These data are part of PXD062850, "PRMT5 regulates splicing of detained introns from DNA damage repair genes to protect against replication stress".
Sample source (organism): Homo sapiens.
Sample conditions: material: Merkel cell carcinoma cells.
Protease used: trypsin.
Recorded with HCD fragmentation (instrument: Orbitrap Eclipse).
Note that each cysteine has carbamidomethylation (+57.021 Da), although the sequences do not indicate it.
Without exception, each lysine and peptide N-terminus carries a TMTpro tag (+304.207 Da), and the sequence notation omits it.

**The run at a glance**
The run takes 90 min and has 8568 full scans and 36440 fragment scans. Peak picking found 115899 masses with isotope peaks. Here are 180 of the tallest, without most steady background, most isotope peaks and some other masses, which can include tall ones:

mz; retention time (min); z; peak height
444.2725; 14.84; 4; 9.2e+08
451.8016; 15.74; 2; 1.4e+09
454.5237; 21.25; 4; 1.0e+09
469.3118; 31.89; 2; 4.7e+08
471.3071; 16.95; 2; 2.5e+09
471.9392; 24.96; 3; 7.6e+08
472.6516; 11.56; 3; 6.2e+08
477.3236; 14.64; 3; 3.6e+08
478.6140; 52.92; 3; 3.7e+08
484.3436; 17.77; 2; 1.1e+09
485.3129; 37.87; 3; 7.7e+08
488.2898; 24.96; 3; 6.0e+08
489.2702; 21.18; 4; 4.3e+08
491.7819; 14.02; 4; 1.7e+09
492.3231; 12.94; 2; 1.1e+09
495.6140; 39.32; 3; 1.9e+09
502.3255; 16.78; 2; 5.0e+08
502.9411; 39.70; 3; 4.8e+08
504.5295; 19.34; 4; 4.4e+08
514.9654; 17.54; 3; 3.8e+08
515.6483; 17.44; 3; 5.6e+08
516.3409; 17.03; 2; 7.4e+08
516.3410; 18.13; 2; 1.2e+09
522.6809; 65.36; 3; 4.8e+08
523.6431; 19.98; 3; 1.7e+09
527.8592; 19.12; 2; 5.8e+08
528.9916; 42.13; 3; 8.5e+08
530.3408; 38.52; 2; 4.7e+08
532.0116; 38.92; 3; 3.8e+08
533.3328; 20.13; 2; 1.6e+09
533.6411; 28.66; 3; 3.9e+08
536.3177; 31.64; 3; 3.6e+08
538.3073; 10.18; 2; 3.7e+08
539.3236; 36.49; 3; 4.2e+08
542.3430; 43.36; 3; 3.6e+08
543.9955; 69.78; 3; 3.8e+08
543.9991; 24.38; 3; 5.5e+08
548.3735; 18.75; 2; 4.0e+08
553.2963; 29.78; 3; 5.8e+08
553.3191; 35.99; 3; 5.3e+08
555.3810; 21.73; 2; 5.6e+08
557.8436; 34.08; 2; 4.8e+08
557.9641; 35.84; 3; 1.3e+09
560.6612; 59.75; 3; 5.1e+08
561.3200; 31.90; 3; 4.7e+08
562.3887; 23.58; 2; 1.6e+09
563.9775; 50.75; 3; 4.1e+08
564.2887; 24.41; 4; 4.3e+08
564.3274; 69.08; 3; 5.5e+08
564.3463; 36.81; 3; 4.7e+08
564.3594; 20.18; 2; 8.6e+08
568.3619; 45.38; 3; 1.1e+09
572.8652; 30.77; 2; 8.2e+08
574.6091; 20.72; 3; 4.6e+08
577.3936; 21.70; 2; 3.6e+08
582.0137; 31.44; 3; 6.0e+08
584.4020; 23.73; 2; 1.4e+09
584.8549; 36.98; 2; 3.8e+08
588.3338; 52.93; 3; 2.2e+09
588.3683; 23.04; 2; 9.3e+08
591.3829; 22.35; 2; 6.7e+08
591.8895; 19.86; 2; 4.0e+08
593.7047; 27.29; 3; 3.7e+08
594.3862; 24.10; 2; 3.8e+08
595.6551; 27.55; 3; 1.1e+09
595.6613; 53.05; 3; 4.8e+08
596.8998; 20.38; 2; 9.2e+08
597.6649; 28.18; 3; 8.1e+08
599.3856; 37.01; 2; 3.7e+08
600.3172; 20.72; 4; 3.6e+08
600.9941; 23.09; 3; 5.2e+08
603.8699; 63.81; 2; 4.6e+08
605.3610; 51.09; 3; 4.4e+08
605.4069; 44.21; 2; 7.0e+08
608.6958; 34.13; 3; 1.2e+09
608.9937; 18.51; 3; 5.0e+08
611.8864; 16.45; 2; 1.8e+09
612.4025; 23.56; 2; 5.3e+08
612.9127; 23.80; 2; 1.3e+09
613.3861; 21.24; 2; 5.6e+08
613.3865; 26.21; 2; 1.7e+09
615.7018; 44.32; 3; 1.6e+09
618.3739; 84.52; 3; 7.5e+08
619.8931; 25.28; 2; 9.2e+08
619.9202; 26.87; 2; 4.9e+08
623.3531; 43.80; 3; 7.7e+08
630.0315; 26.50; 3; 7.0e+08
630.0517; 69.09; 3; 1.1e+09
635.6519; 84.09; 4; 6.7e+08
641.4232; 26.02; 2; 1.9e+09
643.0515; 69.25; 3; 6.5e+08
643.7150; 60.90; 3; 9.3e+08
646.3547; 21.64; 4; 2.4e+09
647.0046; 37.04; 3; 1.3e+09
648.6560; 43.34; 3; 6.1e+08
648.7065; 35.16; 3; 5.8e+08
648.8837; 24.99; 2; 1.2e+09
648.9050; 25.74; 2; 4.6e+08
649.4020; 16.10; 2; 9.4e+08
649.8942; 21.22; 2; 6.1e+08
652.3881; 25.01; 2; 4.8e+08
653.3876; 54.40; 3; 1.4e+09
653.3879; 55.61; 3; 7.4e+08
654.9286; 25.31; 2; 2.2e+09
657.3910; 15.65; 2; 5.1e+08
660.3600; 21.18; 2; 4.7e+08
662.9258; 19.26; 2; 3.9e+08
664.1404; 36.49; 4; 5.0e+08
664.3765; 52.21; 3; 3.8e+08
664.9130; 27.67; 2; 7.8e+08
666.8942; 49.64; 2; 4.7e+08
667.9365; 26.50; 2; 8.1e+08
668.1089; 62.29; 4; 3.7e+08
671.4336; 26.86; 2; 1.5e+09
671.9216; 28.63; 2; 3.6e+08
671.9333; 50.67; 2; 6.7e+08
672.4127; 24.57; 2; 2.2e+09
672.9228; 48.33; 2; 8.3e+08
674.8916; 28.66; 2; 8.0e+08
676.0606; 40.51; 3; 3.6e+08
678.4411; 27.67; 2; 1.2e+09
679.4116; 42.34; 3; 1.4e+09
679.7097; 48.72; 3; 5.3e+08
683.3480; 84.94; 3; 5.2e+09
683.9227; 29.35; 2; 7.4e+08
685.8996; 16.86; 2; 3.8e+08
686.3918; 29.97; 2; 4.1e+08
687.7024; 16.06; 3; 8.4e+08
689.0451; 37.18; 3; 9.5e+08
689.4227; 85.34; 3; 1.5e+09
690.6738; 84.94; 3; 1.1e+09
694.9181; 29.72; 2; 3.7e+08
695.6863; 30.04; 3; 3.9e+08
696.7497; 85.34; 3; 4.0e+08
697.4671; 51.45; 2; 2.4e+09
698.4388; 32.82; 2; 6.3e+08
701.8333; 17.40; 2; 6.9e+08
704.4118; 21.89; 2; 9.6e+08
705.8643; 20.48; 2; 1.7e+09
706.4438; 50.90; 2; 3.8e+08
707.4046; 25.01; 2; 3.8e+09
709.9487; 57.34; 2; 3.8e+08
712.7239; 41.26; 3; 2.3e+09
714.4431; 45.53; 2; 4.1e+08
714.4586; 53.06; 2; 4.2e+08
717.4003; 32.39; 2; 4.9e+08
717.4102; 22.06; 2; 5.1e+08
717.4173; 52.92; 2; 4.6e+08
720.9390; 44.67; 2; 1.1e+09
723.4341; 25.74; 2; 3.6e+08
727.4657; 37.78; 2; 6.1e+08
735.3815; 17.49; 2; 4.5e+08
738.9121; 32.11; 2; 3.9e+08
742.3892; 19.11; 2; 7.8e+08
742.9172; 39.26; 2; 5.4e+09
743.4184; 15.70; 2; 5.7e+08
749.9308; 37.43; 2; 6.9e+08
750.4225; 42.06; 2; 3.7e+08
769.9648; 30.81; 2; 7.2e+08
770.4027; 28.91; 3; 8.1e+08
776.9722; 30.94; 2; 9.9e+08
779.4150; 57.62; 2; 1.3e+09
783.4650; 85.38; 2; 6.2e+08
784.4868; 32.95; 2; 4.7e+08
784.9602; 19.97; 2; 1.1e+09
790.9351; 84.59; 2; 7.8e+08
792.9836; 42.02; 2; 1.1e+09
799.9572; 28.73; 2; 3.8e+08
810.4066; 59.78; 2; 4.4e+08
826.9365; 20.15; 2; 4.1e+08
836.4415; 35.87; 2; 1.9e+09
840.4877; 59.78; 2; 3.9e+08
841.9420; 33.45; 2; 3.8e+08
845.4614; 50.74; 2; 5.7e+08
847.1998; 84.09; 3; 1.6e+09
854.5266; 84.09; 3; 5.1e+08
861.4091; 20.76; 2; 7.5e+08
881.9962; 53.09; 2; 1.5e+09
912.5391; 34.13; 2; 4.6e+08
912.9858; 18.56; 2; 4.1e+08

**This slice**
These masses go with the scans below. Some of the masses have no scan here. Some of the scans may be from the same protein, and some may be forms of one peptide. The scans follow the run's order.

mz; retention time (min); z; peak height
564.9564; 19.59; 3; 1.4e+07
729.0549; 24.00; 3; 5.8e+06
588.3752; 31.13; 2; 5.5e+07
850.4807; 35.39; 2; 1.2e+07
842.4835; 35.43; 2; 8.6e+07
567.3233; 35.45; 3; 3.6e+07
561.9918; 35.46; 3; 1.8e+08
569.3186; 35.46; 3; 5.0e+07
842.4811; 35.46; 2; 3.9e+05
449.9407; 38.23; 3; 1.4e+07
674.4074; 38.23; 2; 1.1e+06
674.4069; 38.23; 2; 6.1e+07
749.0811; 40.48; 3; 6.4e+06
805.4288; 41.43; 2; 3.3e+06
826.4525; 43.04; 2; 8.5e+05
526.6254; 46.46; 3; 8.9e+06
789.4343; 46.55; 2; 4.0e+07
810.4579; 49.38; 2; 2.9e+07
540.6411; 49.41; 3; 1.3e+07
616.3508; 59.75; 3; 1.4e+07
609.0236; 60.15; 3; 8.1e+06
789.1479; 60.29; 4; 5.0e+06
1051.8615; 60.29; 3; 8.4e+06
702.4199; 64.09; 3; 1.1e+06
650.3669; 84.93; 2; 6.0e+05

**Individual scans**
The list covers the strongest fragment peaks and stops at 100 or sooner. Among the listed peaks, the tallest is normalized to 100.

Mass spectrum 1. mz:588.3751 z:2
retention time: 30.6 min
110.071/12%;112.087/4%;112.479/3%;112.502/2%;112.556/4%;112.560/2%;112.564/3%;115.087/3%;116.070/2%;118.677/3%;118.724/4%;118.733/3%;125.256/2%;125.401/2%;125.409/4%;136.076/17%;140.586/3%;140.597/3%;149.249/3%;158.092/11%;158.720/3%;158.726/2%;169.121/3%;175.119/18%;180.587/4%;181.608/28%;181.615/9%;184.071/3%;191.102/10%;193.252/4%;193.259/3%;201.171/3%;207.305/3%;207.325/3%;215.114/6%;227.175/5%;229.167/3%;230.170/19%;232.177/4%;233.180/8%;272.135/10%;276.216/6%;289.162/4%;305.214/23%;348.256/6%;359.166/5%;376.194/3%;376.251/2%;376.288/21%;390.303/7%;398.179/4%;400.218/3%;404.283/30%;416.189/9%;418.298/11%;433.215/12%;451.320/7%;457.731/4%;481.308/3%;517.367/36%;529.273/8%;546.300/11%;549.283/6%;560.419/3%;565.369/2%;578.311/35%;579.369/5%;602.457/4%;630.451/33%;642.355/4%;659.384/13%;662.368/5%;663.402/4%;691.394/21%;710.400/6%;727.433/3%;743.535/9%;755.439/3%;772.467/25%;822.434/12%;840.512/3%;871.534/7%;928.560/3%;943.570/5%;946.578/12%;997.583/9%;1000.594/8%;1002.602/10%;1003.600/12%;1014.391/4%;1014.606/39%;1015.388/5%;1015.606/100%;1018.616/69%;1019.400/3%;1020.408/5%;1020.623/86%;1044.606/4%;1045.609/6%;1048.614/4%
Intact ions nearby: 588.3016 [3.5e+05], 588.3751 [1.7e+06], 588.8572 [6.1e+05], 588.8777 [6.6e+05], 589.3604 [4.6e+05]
Proposed peptides:
  VLIIGSGGR (99%)
Fragment matches:
517.367,b2+
630.451,b3+
404.283,b1+
772.467,y8+
305.214,cleaved tag
376.288,a1+
175.119,y1+
659.384,y7+
433.215,y5+
546.300,y6+
158.092,y1-NH3+
272.135,y3-NH3+
416.189,y5-NH3+
743.535,b4+
529.273,y6-NH3+
215.114,y2-NH3+
579.369,precursor-H2O++
359.166,y4-NH3+
602.457,a3+
642.355,y7-NH3+
289.162,y3+
112.087,imm. R-NH3
376.194,y4+
755.439,y8-NH3+

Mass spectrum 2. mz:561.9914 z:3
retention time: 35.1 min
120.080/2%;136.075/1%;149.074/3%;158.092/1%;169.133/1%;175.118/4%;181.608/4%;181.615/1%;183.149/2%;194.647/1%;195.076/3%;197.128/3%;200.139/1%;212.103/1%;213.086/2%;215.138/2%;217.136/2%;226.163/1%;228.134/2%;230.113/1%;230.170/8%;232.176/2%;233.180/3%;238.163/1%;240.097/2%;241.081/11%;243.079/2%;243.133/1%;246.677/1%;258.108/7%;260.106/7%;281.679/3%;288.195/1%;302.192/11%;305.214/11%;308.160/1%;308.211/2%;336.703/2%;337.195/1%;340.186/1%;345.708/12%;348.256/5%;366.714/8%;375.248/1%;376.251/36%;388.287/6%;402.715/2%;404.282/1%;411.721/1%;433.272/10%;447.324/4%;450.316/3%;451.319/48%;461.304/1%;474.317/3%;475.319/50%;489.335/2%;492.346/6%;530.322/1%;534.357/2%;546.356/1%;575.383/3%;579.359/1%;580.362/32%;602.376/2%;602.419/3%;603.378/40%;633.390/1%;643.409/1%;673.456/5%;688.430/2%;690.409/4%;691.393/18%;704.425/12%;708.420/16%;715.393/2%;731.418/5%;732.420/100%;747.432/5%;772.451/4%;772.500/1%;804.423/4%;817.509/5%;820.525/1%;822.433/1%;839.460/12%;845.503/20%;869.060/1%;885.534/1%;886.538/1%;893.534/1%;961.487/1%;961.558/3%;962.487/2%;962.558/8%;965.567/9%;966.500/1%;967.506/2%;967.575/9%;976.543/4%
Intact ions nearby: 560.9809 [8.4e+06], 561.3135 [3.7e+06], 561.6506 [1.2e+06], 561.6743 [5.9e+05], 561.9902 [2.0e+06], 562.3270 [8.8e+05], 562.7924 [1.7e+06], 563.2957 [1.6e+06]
Proposed peptides:
  AVQEIMQEK (99%)
Fragment matches:
732.420,b4+
475.319,b2+
451.319,y1+
603.378,b3+
376.251,b1+
580.362,y2+
845.503,b5+
691.393,y3-NH3+
708.420,y3+
839.460,y4+
704.425,a4+
345.708,y3-H2O++
305.214,cleaved tag
260.106,int(MQ)
258.108,int(QE)
348.256,a1+
817.509,a5+
976.543,b6+
690.409,y3-H2O+
447.324,a2+
575.383,a3+
281.679,y2-H2O++
215.138,int(EI-CO)
715.393,b4-NH3+
240.097,int(QE-H2O)
228.134,int(VQ)
230.113,int(QE-CO)
226.163,y1++
822.433,y4-NH3+
411.721,y4-NH3++
200.139,int(VQ-CO)
243.133,int(EI)

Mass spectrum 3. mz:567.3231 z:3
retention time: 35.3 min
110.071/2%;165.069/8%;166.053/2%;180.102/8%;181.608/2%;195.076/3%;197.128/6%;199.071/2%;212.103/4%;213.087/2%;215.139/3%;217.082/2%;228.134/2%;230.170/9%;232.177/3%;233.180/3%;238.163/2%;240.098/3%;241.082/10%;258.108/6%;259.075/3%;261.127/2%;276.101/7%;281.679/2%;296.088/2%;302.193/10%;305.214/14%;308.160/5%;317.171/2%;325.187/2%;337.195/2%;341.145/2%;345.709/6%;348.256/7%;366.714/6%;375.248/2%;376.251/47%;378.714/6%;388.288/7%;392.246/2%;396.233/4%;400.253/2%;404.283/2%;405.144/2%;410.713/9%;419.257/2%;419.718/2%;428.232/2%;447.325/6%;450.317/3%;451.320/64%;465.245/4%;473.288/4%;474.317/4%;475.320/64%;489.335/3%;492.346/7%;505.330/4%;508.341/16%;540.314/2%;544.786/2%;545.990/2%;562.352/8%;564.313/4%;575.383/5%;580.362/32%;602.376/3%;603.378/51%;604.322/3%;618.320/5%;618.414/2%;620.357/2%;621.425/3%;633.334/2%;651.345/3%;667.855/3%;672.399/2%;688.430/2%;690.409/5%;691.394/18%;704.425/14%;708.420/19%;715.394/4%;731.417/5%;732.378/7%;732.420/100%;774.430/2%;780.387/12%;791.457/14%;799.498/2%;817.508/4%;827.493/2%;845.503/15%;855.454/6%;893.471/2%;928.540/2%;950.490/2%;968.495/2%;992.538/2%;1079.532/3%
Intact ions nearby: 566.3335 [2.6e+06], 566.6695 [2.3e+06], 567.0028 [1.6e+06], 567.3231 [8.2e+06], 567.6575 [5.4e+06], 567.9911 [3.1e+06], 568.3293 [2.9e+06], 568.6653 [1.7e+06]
Against scan 2, this peptide measures about 16.00 Da heavier. The peaks in common include that scan's b1+, b2+, b3+, b4+, b5+, y1+, y2+ and y3+. Shifted by that mass: that scan's b6+ to 992.538, y4+ to 855.454.
Proposed peptides:
  AVQEIM[Oxidation]QEK (99%)
Fragment matches:
732.420,b4+
475.320,b2+
451.320,y1+
603.378,b3+
376.251,b1+
580.362,y2+
708.420,y3+
691.394,y3-NH3+
845.503,b5+
791.457,y4-CH4SO+
704.425,a4+
305.214,cleaved tag
562.352,y2-H2O+
348.256,a1+
276.101,int(M[Oxidation]Q)
855.454,y4+
258.108,int(QE)
345.709,y3-H2O++
447.325,a2+
690.409,y3-H2O+
575.383,a3+
715.394,b4-NH3+
817.508,a5+
396.233,y4-CH4SO++
604.322,y7-H2O++
240.098,int(QE-H2O)
405.144,int(M[Oxidation]QE)
261.127,int(IM[Oxidation])
419.718,y4-NH3++
281.679,y2-H2O++
428.232,y4++
992.538,b6+
928.540,b6-CH4SO+
545.990,precursor-CH4SO+++
827.493,b5-H2O+
228.134,int(VQ)

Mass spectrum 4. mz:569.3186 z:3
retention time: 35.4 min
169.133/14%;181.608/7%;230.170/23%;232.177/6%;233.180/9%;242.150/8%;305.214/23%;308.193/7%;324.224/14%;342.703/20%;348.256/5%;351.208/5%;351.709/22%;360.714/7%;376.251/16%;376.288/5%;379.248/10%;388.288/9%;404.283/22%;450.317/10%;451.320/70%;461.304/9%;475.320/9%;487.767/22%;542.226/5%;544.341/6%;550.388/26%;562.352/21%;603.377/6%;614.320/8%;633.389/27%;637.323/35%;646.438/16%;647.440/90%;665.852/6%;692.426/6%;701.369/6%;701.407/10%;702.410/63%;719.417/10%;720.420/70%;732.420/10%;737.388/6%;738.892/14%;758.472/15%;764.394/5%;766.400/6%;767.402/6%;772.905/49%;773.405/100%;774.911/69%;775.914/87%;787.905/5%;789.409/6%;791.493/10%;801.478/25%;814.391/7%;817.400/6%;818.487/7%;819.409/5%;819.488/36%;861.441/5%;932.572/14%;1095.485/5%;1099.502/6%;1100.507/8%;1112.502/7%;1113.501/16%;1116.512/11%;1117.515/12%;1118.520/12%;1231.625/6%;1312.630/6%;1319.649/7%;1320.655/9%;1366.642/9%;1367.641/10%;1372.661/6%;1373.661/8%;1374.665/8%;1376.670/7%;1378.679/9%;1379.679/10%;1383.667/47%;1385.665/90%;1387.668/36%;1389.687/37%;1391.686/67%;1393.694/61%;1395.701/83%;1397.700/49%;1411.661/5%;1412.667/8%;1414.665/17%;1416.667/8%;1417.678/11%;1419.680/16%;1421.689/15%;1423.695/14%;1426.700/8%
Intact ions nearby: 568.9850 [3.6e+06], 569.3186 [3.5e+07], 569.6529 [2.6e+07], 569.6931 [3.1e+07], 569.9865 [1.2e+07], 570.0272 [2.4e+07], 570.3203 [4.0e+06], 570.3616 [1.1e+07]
Proposed peptides:
  AVQEIMQEK with a sodium ion in place of a proton (+21.982 Da) (unlocalised) (30%)
Fragment matches:
451.320,y1+
305.214,cleaved tag
487.767,y5++
376.251,b1+
732.420,b4+
475.320,b2+
603.377,b3+
1231.625,y7+
665.852,y8++
861.441,y4+
348.256,a1+

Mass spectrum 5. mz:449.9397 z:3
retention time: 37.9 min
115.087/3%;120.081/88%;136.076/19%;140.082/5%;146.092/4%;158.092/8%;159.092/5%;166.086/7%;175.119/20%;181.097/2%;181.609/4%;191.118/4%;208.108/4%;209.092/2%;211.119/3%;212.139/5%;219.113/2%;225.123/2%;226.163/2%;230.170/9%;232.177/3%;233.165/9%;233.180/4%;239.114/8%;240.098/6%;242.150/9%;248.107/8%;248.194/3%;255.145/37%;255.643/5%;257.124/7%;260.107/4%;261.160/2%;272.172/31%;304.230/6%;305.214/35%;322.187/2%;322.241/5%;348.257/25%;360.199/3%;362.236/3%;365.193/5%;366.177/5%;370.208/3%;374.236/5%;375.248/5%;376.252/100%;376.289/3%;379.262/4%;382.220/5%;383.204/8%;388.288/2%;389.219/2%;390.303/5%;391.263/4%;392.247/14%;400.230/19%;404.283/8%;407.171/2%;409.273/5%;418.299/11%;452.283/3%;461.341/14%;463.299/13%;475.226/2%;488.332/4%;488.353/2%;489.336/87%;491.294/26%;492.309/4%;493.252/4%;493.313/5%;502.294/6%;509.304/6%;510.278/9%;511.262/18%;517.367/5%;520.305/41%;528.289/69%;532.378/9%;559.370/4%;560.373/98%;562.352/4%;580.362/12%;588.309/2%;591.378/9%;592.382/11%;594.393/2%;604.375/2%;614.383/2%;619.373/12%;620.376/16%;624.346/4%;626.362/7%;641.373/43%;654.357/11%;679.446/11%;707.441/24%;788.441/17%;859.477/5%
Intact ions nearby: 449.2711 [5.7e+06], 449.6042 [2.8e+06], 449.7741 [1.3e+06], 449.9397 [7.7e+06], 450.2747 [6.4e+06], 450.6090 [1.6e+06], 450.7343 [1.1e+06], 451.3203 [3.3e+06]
Proposed peptides:
  AIAFLQQPR (99%)
Fragment matches:
376.252,b1+
560.373,b3+
120.081,imm. F
489.336,b2+
528.289,y4+
641.373,y5+
255.145,y2-NH3+
305.214,cleaved tag
272.172,y2+
348.257,a1+
707.441,b4+
175.119,y1+
400.230,y3+
511.262,y4-NH3+
788.441,y6+
461.341,a2+
679.446,a4+
233.165,int(FL-CO)
510.278,y4-H2O+
532.378,a3+
242.150,int(LQ)
383.204,y3-NH3+
158.092,y1-NH3+
257.124,int(QQ)
859.477,y7+
382.220,y3-H2O+
191.118,int(AF-CO)
624.346,y5-NH3+
370.208,int(LQQ)
261.160,int(FL)
389.219,int(FLQ)
219.113,int(AF)

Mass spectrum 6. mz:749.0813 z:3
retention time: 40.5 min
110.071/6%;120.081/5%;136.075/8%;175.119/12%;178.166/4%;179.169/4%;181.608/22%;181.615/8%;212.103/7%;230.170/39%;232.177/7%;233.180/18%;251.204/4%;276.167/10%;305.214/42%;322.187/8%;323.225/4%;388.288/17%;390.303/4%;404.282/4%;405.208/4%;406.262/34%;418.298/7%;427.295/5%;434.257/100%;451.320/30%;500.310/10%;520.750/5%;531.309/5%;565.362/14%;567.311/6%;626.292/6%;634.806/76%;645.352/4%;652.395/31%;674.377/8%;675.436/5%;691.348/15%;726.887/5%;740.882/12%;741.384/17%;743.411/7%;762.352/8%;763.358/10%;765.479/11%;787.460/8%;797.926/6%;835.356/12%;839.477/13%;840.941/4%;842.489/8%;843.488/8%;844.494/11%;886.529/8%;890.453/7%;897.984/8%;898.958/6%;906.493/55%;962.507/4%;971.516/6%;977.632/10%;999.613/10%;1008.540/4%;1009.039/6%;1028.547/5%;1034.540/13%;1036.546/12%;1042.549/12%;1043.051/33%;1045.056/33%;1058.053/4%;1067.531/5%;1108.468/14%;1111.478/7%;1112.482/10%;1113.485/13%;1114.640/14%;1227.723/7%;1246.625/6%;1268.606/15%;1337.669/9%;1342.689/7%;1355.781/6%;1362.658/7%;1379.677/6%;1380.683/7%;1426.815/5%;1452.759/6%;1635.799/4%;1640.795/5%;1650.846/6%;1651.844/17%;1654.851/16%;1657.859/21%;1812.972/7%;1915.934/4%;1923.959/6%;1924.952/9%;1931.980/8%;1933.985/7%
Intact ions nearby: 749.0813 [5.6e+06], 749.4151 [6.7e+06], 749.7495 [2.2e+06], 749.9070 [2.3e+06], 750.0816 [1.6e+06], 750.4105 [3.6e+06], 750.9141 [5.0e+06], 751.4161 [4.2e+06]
Proposed peptides: unknown

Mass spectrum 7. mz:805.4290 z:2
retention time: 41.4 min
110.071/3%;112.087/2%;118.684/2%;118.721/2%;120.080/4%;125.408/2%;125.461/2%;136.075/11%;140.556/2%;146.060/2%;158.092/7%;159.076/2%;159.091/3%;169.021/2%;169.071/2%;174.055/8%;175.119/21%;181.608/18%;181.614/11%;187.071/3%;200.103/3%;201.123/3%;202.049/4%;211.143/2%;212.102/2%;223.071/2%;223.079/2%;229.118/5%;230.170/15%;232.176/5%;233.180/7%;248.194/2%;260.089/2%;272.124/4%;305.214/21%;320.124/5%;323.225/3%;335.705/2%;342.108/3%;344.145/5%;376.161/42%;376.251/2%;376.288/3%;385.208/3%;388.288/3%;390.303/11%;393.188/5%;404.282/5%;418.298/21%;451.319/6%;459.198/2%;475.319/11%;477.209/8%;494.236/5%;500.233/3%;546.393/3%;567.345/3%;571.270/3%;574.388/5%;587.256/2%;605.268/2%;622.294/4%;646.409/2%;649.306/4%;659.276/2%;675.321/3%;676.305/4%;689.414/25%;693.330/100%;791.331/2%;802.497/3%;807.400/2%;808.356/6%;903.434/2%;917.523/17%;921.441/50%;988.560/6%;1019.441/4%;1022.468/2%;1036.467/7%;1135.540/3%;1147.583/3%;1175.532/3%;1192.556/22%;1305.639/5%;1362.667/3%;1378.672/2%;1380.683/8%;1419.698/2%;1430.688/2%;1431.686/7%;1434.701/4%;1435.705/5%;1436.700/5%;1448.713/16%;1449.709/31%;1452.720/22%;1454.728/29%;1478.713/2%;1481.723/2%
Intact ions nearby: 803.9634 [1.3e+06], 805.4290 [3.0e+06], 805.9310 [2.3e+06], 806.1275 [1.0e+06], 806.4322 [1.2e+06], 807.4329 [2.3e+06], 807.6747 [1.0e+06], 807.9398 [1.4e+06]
Proposed peptides:
  LGVDLDAQTW[Dioxidation]R (90%)
Fragment matches:
693.330,y5+
921.441,y7+
376.161,y2-NH3+
689.414,b4+
1192.556,y10+
305.214,cleaved tag
418.298,b1+
175.119,y1+
917.523,b6+
390.303,a1+
475.319,b2+
477.209,y3-NH3+
1036.467,y8+
158.092,y1-NH3+
988.560,b7+
808.356,y6+
320.124,int(TW[Dioxidation])
494.236,y3+
344.145,int(DLD)
574.388,b3+
393.188,y2+
229.118,int(DL)
676.305,y5-NH3+
1019.441,y8-NH3+
622.294,y4+
272.124,int(GVD)
159.091,imm. W
802.497,b5+
201.123,int(DL-CO)
1135.540,y9+
187.071,int(DA)
200.103,int(AQ)
385.208,int(GVDL)
546.393,a3+
1175.532,y10-NH3+
675.321,y5-H2O+
605.268,y4-NH3+
791.331,y6-NH3+
112.087,imm. R-NH3
903.434,y7-H2O+
159.076,int(DA-CO)

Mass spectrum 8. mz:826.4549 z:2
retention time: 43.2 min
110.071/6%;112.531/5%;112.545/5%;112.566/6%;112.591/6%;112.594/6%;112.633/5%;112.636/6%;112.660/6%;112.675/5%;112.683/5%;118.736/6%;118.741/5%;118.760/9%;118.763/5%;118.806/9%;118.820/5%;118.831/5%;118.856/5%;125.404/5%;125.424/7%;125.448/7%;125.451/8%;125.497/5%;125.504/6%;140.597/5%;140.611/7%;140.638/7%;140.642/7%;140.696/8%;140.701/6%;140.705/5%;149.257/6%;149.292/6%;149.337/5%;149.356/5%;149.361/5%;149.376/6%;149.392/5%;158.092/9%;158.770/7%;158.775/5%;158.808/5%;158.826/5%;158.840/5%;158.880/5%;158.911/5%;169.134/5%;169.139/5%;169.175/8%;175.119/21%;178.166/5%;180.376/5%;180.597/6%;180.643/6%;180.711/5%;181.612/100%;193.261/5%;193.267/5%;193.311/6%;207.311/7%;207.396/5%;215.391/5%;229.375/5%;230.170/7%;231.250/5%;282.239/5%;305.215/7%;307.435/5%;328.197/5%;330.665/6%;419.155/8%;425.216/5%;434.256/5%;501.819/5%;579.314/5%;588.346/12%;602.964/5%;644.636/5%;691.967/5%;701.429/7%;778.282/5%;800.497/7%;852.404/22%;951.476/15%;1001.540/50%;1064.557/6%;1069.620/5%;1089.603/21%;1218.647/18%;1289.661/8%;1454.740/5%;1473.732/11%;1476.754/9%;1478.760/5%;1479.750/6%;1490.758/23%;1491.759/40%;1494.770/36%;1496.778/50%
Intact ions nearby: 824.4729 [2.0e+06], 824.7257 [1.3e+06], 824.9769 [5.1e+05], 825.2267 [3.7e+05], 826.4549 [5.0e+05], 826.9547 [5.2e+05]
Proposed peptides:
  EEAW[Dioxidation]VIGSVVAR (90%)
Fragment matches:
1001.540,y9-NH3+
852.404,b4+
175.119,y1+
1089.603,y10+
1218.647,y11+
951.476,b5+
588.346,y6+
158.092,y1-NH3+
1289.661,b9-H2O+
419.155,int(EAW[Dioxidation])
701.429,y7+
800.497,y8+
305.215,cleaved tag
1064.557,b6+
434.256,b1+
328.197,y3-NH3+

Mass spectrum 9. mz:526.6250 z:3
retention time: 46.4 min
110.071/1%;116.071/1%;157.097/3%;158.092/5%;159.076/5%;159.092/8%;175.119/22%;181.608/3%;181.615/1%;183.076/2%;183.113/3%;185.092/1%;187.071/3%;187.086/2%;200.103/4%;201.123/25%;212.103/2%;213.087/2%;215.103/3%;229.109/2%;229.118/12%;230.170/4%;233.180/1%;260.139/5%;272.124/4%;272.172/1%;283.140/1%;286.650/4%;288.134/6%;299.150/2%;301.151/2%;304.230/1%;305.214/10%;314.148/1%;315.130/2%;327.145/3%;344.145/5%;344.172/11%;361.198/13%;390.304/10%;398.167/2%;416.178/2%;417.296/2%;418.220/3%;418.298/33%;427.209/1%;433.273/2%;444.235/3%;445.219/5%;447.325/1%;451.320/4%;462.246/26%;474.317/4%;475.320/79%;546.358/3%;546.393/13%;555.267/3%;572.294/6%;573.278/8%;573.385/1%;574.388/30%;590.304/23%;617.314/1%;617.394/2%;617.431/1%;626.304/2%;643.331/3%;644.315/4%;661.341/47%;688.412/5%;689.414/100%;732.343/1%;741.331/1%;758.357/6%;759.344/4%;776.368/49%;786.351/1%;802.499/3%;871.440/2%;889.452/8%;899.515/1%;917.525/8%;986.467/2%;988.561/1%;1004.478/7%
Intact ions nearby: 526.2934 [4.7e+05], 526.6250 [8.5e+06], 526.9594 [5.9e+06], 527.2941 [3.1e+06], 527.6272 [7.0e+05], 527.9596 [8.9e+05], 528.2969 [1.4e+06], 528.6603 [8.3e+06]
Against scan 7, this peptide measures about 31.99 Da lighter. Shared peaks include scan 7's b1+, b2+, b3+, b4+, b5+, b6+, b7+ and y1+. Moved by the same mass: that scan's y2+ to 361.198, y3+ to 462.246, y4+ to 590.304, y5+ to 661.341, y6+ to 776.368.
Proposed peptides:
  LGVDLDAQTWR (99%)
Fragment matches:
689.414,b4+
475.320,b2+
776.368,y6+
661.341,y5+
418.298,b1+
574.388,b3+
462.246,y3+
201.123,int(DL-CO)
590.304,y4+
175.119,y1+
361.198,y2+
546.393,a3+
229.118,int(DL)
344.172,y2-NH3+
305.214,cleaved tag
390.304,a1+
573.278,y4-NH3+
159.092,imm. W
889.452,y7+
917.525,b6+
1004.478,y8+
758.357,y6-H2O+
288.134,int(TW)
572.294,y4-H2O+
159.076,int(DA-CO)
445.219,y3-NH3+
260.139,int(TW-CO)
344.145,int(DLD)
158.092,y1-NH3+
272.124,int(GVD)
286.650,y4-H2O++
644.315,y5-NH3+
200.103,int(AQ)
759.344,y6-NH3+
643.331,y5-H2O+
802.499,b5+
187.071,int(DA)
444.235,y3-H2O+
157.097,int(GV)
215.103,int(VD)
315.130,int(DAQ)
416.178,int(DAQT)
986.467,y8-H2O+
301.151,int(AQT)
871.440,y7-H2O+
899.515,b6-H2O+
988.561,b7+
447.325,a2+
283.140,int(AQT-H2O)

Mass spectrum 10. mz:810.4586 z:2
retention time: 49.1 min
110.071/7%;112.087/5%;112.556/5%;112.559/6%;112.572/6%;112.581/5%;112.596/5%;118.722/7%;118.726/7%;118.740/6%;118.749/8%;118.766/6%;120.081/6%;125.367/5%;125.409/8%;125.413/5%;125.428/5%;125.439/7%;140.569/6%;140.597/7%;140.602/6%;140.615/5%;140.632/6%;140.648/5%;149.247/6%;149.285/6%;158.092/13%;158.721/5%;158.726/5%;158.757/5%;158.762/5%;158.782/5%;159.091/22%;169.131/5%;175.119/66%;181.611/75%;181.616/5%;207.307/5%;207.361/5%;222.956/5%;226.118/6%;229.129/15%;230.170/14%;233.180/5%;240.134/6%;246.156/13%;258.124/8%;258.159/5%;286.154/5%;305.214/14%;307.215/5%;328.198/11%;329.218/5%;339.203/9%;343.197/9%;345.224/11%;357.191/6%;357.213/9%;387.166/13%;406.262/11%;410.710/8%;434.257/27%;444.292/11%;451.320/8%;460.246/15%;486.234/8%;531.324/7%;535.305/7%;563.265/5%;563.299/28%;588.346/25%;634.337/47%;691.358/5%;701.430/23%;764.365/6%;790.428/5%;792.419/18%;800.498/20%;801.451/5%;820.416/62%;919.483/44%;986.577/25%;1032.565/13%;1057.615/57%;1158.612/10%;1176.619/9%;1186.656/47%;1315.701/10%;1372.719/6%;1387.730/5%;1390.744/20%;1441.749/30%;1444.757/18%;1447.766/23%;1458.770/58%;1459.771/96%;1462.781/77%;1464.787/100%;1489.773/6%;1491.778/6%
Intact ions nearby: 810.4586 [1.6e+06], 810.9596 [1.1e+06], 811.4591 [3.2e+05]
Against scan 8, the neutral mass is about 31.99 Da lighter. The peaks in common include that scan's b1+, y1+, y6+, y7+ and y8+. Moved by the same mass: that scan's b4+ to 820.416, b5+ to 919.483, b6+ to 1032.565, y10+ to 1057.615, y11+ to 1186.656.
Proposed peptides:
  EEAWVIGSVVAR (99%)
Fragment matches:
175.119,y1+
820.416,b4+
1057.615,y10+
1186.656,y11+
634.337,b3+
919.483,b5+
563.299,b2+
434.257,b1+
986.577,y9+
588.346,y6+
701.430,y7+
159.091,imm. W
800.498,y8+
792.419,a4+
229.129,y2-NH3+
305.214,cleaved tag
387.166,int(EAW)
1032.565,b6+
158.092,y1-NH3+
246.156,y2+
406.262,a1+
328.198,y3-NH3+
345.224,y3+
444.292,y4+
1158.612,b8-H2O+
343.197,int(GSVV)
1176.619,b8+
357.213,int(VIGS)
486.234,int(EAWV)
258.124,int(AW)
535.305,a2+
531.324,y5+
357.191,int(AWV)
286.154,int(WV)
801.451,precursor-H2O++
112.087,imm. R-NH3
258.159,int(WV-CO)

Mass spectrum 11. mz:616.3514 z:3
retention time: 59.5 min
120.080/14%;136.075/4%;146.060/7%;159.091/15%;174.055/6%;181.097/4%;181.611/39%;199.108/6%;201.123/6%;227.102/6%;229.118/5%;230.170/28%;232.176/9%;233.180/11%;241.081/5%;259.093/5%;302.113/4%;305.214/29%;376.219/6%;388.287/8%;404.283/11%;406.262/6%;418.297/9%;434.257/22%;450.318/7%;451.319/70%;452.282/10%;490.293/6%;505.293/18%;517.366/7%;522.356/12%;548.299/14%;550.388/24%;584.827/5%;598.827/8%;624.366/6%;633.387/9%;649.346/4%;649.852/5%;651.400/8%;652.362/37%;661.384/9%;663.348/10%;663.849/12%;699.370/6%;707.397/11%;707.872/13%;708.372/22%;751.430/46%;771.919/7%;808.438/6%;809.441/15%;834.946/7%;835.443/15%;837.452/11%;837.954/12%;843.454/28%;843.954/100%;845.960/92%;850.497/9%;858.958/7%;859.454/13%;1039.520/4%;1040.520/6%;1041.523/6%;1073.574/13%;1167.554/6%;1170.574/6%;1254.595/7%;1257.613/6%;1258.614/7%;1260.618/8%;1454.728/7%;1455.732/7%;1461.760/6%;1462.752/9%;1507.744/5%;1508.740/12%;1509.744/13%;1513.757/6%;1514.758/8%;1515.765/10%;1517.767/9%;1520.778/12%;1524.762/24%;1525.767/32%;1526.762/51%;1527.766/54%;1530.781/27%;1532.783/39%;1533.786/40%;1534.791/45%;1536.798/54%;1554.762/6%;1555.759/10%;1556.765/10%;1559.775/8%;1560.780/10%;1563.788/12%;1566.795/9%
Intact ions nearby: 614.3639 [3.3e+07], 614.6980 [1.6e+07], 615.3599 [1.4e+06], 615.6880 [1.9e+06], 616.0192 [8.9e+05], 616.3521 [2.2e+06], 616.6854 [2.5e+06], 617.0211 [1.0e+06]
Proposed peptides:
  ENLISALEEAK and a sodium ion in place of a proton (+21.982 Da), position not fixed by the fragments (40%)
Fragment matches:
451.319,y1+
305.214,cleaved tag
434.257,b1+
548.299,b2+
1073.574,y7+
522.356,y2+
707.397,y10++
633.387,a3+
661.384,b3+
651.400,y3+
406.262,a1+
584.827,y8-H2O++

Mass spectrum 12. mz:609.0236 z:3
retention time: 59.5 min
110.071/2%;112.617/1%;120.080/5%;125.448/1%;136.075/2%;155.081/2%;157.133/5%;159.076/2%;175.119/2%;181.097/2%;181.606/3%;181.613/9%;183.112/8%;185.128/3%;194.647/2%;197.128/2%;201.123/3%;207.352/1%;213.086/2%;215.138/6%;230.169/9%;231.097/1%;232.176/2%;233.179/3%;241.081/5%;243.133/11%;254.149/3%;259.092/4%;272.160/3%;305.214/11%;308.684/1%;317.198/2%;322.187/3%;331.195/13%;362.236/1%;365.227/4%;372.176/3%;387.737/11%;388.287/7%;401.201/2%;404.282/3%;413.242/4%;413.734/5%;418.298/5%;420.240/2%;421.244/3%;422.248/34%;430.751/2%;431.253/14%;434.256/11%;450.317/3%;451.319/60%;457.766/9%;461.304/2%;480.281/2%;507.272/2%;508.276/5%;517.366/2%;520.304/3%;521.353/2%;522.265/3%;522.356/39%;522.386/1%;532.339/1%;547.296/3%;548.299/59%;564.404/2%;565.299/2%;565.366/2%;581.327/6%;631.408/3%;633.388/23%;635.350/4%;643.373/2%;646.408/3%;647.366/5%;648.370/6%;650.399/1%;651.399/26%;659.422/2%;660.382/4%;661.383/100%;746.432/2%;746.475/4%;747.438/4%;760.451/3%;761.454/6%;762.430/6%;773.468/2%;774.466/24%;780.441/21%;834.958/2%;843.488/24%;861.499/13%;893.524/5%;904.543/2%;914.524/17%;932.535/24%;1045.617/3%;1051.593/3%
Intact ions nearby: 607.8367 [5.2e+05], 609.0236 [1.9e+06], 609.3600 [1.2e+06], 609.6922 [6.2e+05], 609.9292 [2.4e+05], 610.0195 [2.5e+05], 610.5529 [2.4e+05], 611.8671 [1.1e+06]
Proposed peptides:
  ENLISALEEAK (99%)
Fragment matches:
661.383,b3+
451.319,y1+
548.299,b2+
522.356,y2+
651.399,y3+
843.488,b5-H2O+
932.535,b6+
774.466,b4+
633.388,a3+
780.441,y4+
914.524,b6-H2O+
861.499,b5+
434.256,b1+
305.214,cleaved tag
243.133,int(LE)
183.112,int(IS-H2O)
762.430,y4-H2O+
215.138,int(LE-CO)
241.081,int(EE-H2O)
893.524,y5+
157.133,int(AL-CO)
259.092,int(EE)
746.475,a4+
1051.593,y7+
1045.617,b7+
201.123,int(IS)
272.160,int(ISA)
520.304,a2+
254.149,int(ISA-H2O)
185.128,int(AL)
372.176,int(LEE)
159.076,int(SA)
643.373,b3-H2O+
904.543,a6+
401.201,int(SALE)
317.198,y3-H2O++
231.097,int(EE-CO)

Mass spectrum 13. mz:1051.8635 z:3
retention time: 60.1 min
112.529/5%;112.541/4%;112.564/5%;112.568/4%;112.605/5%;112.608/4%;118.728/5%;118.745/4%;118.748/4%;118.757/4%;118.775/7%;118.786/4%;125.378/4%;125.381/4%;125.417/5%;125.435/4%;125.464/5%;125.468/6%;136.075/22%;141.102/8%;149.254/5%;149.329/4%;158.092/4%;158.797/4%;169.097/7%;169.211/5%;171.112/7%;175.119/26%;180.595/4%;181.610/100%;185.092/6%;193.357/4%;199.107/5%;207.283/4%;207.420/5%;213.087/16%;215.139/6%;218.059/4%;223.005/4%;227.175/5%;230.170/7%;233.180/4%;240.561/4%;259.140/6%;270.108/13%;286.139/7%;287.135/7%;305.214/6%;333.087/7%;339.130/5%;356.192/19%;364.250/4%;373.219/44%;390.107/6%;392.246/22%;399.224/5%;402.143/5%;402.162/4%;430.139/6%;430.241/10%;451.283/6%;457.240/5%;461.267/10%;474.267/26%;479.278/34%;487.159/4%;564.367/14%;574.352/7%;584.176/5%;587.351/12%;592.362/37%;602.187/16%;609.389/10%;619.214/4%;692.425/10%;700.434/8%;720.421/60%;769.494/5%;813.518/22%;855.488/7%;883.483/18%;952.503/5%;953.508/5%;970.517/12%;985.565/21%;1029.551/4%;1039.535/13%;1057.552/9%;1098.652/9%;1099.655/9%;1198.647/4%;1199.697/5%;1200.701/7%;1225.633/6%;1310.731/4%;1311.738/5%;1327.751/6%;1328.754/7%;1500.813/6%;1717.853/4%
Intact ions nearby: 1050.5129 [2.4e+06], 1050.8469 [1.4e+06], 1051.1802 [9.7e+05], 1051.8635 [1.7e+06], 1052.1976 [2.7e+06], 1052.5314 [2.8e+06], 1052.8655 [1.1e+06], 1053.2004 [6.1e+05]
Proposed peptides:
  SSLQYSSPAPDGCGDQTLGDLLLTPTR (99%)
Fragment matches:
720.421,b4+
373.219,y3+
592.362,b3+
479.278,b2+
175.119,y1+
474.267,y4+
813.518,y7+
392.246,b1+
136.075,imm. Y
985.565,y9+
356.192,y3-NH3+
883.483,b5+
213.087,int(PD)
602.187,int(PDGCGD)
564.367,a3+
270.108,int(PDG)
1039.535,b7-H2O+
970.517,b6+
587.351,y5+
692.425,a4+
461.267,b2-H2O+
1099.655,y10+ M+1
1098.652,y10+
1057.552,b7+
700.434,y6+
141.102,int(PA-CO)
333.087,int(DGC)
855.488,a5+
169.097,int(PA)
1328.754,y12+ M+1
171.112,int(LG)
574.352,b3-H2O+
286.139,int(LGD)
1200.701,y11+ M+1
1327.751,y12+
430.139,int(PDGC)
1225.633,b9+
185.092,int(SP)
259.140,y2-NH3+
215.139,int(TL)
305.214,cleaved tag
390.107,int(DGCG)
451.283,a2+
199.107,int(TP)
227.175,int(LL)
399.224,int(LGDL)
953.508,b6-H2O+ M+1
952.503,b6-H2O+
1311.738,y12-NH3+ M+1
1199.697,y11+
457.240,y4-NH3+
218.059,int(GC)
1310.731,y12-NH3+
364.250,a1+
487.159,int(PDGCG)
1029.551,a7+
158.092,y1-NH3+
402.162,int(GDQT)

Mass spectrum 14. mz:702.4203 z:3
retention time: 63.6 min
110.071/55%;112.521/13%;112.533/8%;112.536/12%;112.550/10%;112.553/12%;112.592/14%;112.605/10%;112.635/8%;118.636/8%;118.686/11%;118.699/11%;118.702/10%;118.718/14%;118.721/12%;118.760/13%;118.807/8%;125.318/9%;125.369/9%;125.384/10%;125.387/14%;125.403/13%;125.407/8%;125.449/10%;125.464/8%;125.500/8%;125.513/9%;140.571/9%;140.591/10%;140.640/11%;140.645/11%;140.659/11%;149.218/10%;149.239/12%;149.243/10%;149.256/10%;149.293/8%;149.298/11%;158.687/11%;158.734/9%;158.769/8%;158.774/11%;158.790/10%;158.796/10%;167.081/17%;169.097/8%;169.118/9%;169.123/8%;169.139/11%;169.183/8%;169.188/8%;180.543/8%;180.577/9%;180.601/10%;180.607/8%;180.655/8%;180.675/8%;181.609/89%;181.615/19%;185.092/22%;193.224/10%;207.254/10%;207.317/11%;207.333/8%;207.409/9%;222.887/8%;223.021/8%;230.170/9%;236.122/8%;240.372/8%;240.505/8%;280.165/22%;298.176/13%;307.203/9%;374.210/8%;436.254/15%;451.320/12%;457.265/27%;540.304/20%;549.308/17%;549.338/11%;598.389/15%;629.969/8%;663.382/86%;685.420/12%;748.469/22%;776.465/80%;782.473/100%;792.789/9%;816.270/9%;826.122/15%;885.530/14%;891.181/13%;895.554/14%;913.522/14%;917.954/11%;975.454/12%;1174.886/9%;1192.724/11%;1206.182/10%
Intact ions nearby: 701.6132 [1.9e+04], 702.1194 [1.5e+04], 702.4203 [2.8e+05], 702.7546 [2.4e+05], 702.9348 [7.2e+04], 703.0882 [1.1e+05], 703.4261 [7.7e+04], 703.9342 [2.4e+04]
Proposed peptides:
  MLNIHPSLLPSFK (99%)
Fragment matches:
782.473,y4+
663.382,b3+
776.465,b4+
110.071,imm. H
457.265,b5++
748.469,a4+
280.165,int(PSL-H2O)
540.304,b7-H2O++
549.308,b7++
436.254,b1+
598.389,y2+
885.530,a5+
895.554,y5+
913.522,b5+
298.176,int(PSL)
685.420,y3+
451.320,y1+
1192.724,y8+
549.338,b2+

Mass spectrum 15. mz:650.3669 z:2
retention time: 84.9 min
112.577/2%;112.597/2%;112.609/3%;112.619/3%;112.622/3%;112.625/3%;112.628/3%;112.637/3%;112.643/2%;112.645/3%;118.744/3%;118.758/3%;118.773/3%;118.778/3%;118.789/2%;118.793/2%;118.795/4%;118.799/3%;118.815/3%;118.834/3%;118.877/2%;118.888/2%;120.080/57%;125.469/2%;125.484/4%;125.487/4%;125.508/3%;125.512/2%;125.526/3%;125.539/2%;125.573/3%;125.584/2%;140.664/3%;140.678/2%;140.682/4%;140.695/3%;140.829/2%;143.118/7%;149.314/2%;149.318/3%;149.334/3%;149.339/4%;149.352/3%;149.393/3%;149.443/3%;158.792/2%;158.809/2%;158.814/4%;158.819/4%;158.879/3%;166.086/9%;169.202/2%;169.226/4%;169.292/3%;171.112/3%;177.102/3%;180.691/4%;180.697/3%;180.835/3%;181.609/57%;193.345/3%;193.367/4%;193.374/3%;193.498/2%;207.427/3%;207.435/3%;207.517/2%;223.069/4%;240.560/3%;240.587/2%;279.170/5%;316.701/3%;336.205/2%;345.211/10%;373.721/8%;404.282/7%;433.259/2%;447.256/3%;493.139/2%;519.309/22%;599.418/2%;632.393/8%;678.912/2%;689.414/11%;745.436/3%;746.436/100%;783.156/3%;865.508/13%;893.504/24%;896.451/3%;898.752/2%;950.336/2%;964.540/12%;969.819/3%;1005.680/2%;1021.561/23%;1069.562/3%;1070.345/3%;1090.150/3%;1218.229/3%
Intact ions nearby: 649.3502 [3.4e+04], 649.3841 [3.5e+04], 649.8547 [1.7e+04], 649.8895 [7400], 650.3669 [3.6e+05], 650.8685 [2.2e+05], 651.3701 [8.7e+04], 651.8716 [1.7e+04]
Proposed peptides:
  VDLGGFAGLF (99%)
Fragment matches:
746.436,b5+
120.080,imm. F
893.504,b6+
1021.561,b8+
519.309,b2+
865.508,a6+
964.540,b7+
689.414,b4+
166.086,y1+
632.393,b3+
143.118,int(LG-CO)
404.282,b1+
279.170,y2+
896.451,y9+
171.112,int(LG)

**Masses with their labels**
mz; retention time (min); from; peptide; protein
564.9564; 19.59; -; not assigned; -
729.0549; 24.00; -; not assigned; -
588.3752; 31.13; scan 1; VLIIGSGGR; GART
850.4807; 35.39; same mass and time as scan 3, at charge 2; AVQEIM[Oxidation]QEK; GART
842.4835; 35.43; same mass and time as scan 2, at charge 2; AVQEIMQEK; GART
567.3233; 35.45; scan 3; AVQEIM[Oxidation]QEK; GART
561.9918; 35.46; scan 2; AVQEIMQEK; GART
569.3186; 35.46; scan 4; AVQEIMQEK plus a sodium ion in place of a proton (+21.982 Da), site not determined (only a guess); GART, if the peptide is right
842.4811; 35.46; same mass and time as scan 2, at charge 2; AVQEIMQEK; GART
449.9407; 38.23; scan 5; AIAFLQQPR; GART
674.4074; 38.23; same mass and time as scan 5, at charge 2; AIAFLQQPR; GART
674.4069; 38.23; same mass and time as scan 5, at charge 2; AIAFLQQPR; GART
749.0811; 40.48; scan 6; not assigned; -
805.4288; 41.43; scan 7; LGVDLDAQTW[Dioxidation]R; GART
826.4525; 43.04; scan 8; EEAW[Dioxidation]VIGSVVAR; GART
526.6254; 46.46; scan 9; LGVDLDAQTWR; GART
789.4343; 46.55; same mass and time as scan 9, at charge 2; LGVDLDAQTWR; GART
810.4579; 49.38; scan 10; EEAWVIGSVVAR; GART
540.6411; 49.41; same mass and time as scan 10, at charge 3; EEAWVIGSVVAR; GART
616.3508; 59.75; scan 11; ENLISALEEAK with a sodium ion in place of a proton (+21.982 Da); the site is not settled (only a guess); GART, if the peptide is right
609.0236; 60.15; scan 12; ENLISALEEAK; GART
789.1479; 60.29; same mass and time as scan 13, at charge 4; SSLQYSSPAPDGCGDQTLGDLLLTPTR; GART
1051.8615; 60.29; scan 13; SSLQYSSPAPDGCGDQTLGDLLLTPTR; GART
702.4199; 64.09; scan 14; MLNIHPSLLPSFK; GART
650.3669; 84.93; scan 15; VDLGGFAGLF; GART

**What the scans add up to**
- Scans 1, 2, 3, 5, 7, 8, 9, 10, 12, 13, 14 and 15: 9 peptides of Trifunctional purine biosynthetic protein adenosine-3 (GART, P22102). These scans cover residues 5-13, 170-178, 394-404, 425-433, 468-477, 634-660, 698-708, 758-769 and 911-923 of its 1010 residues. Scans 4 and 11 may belong here too.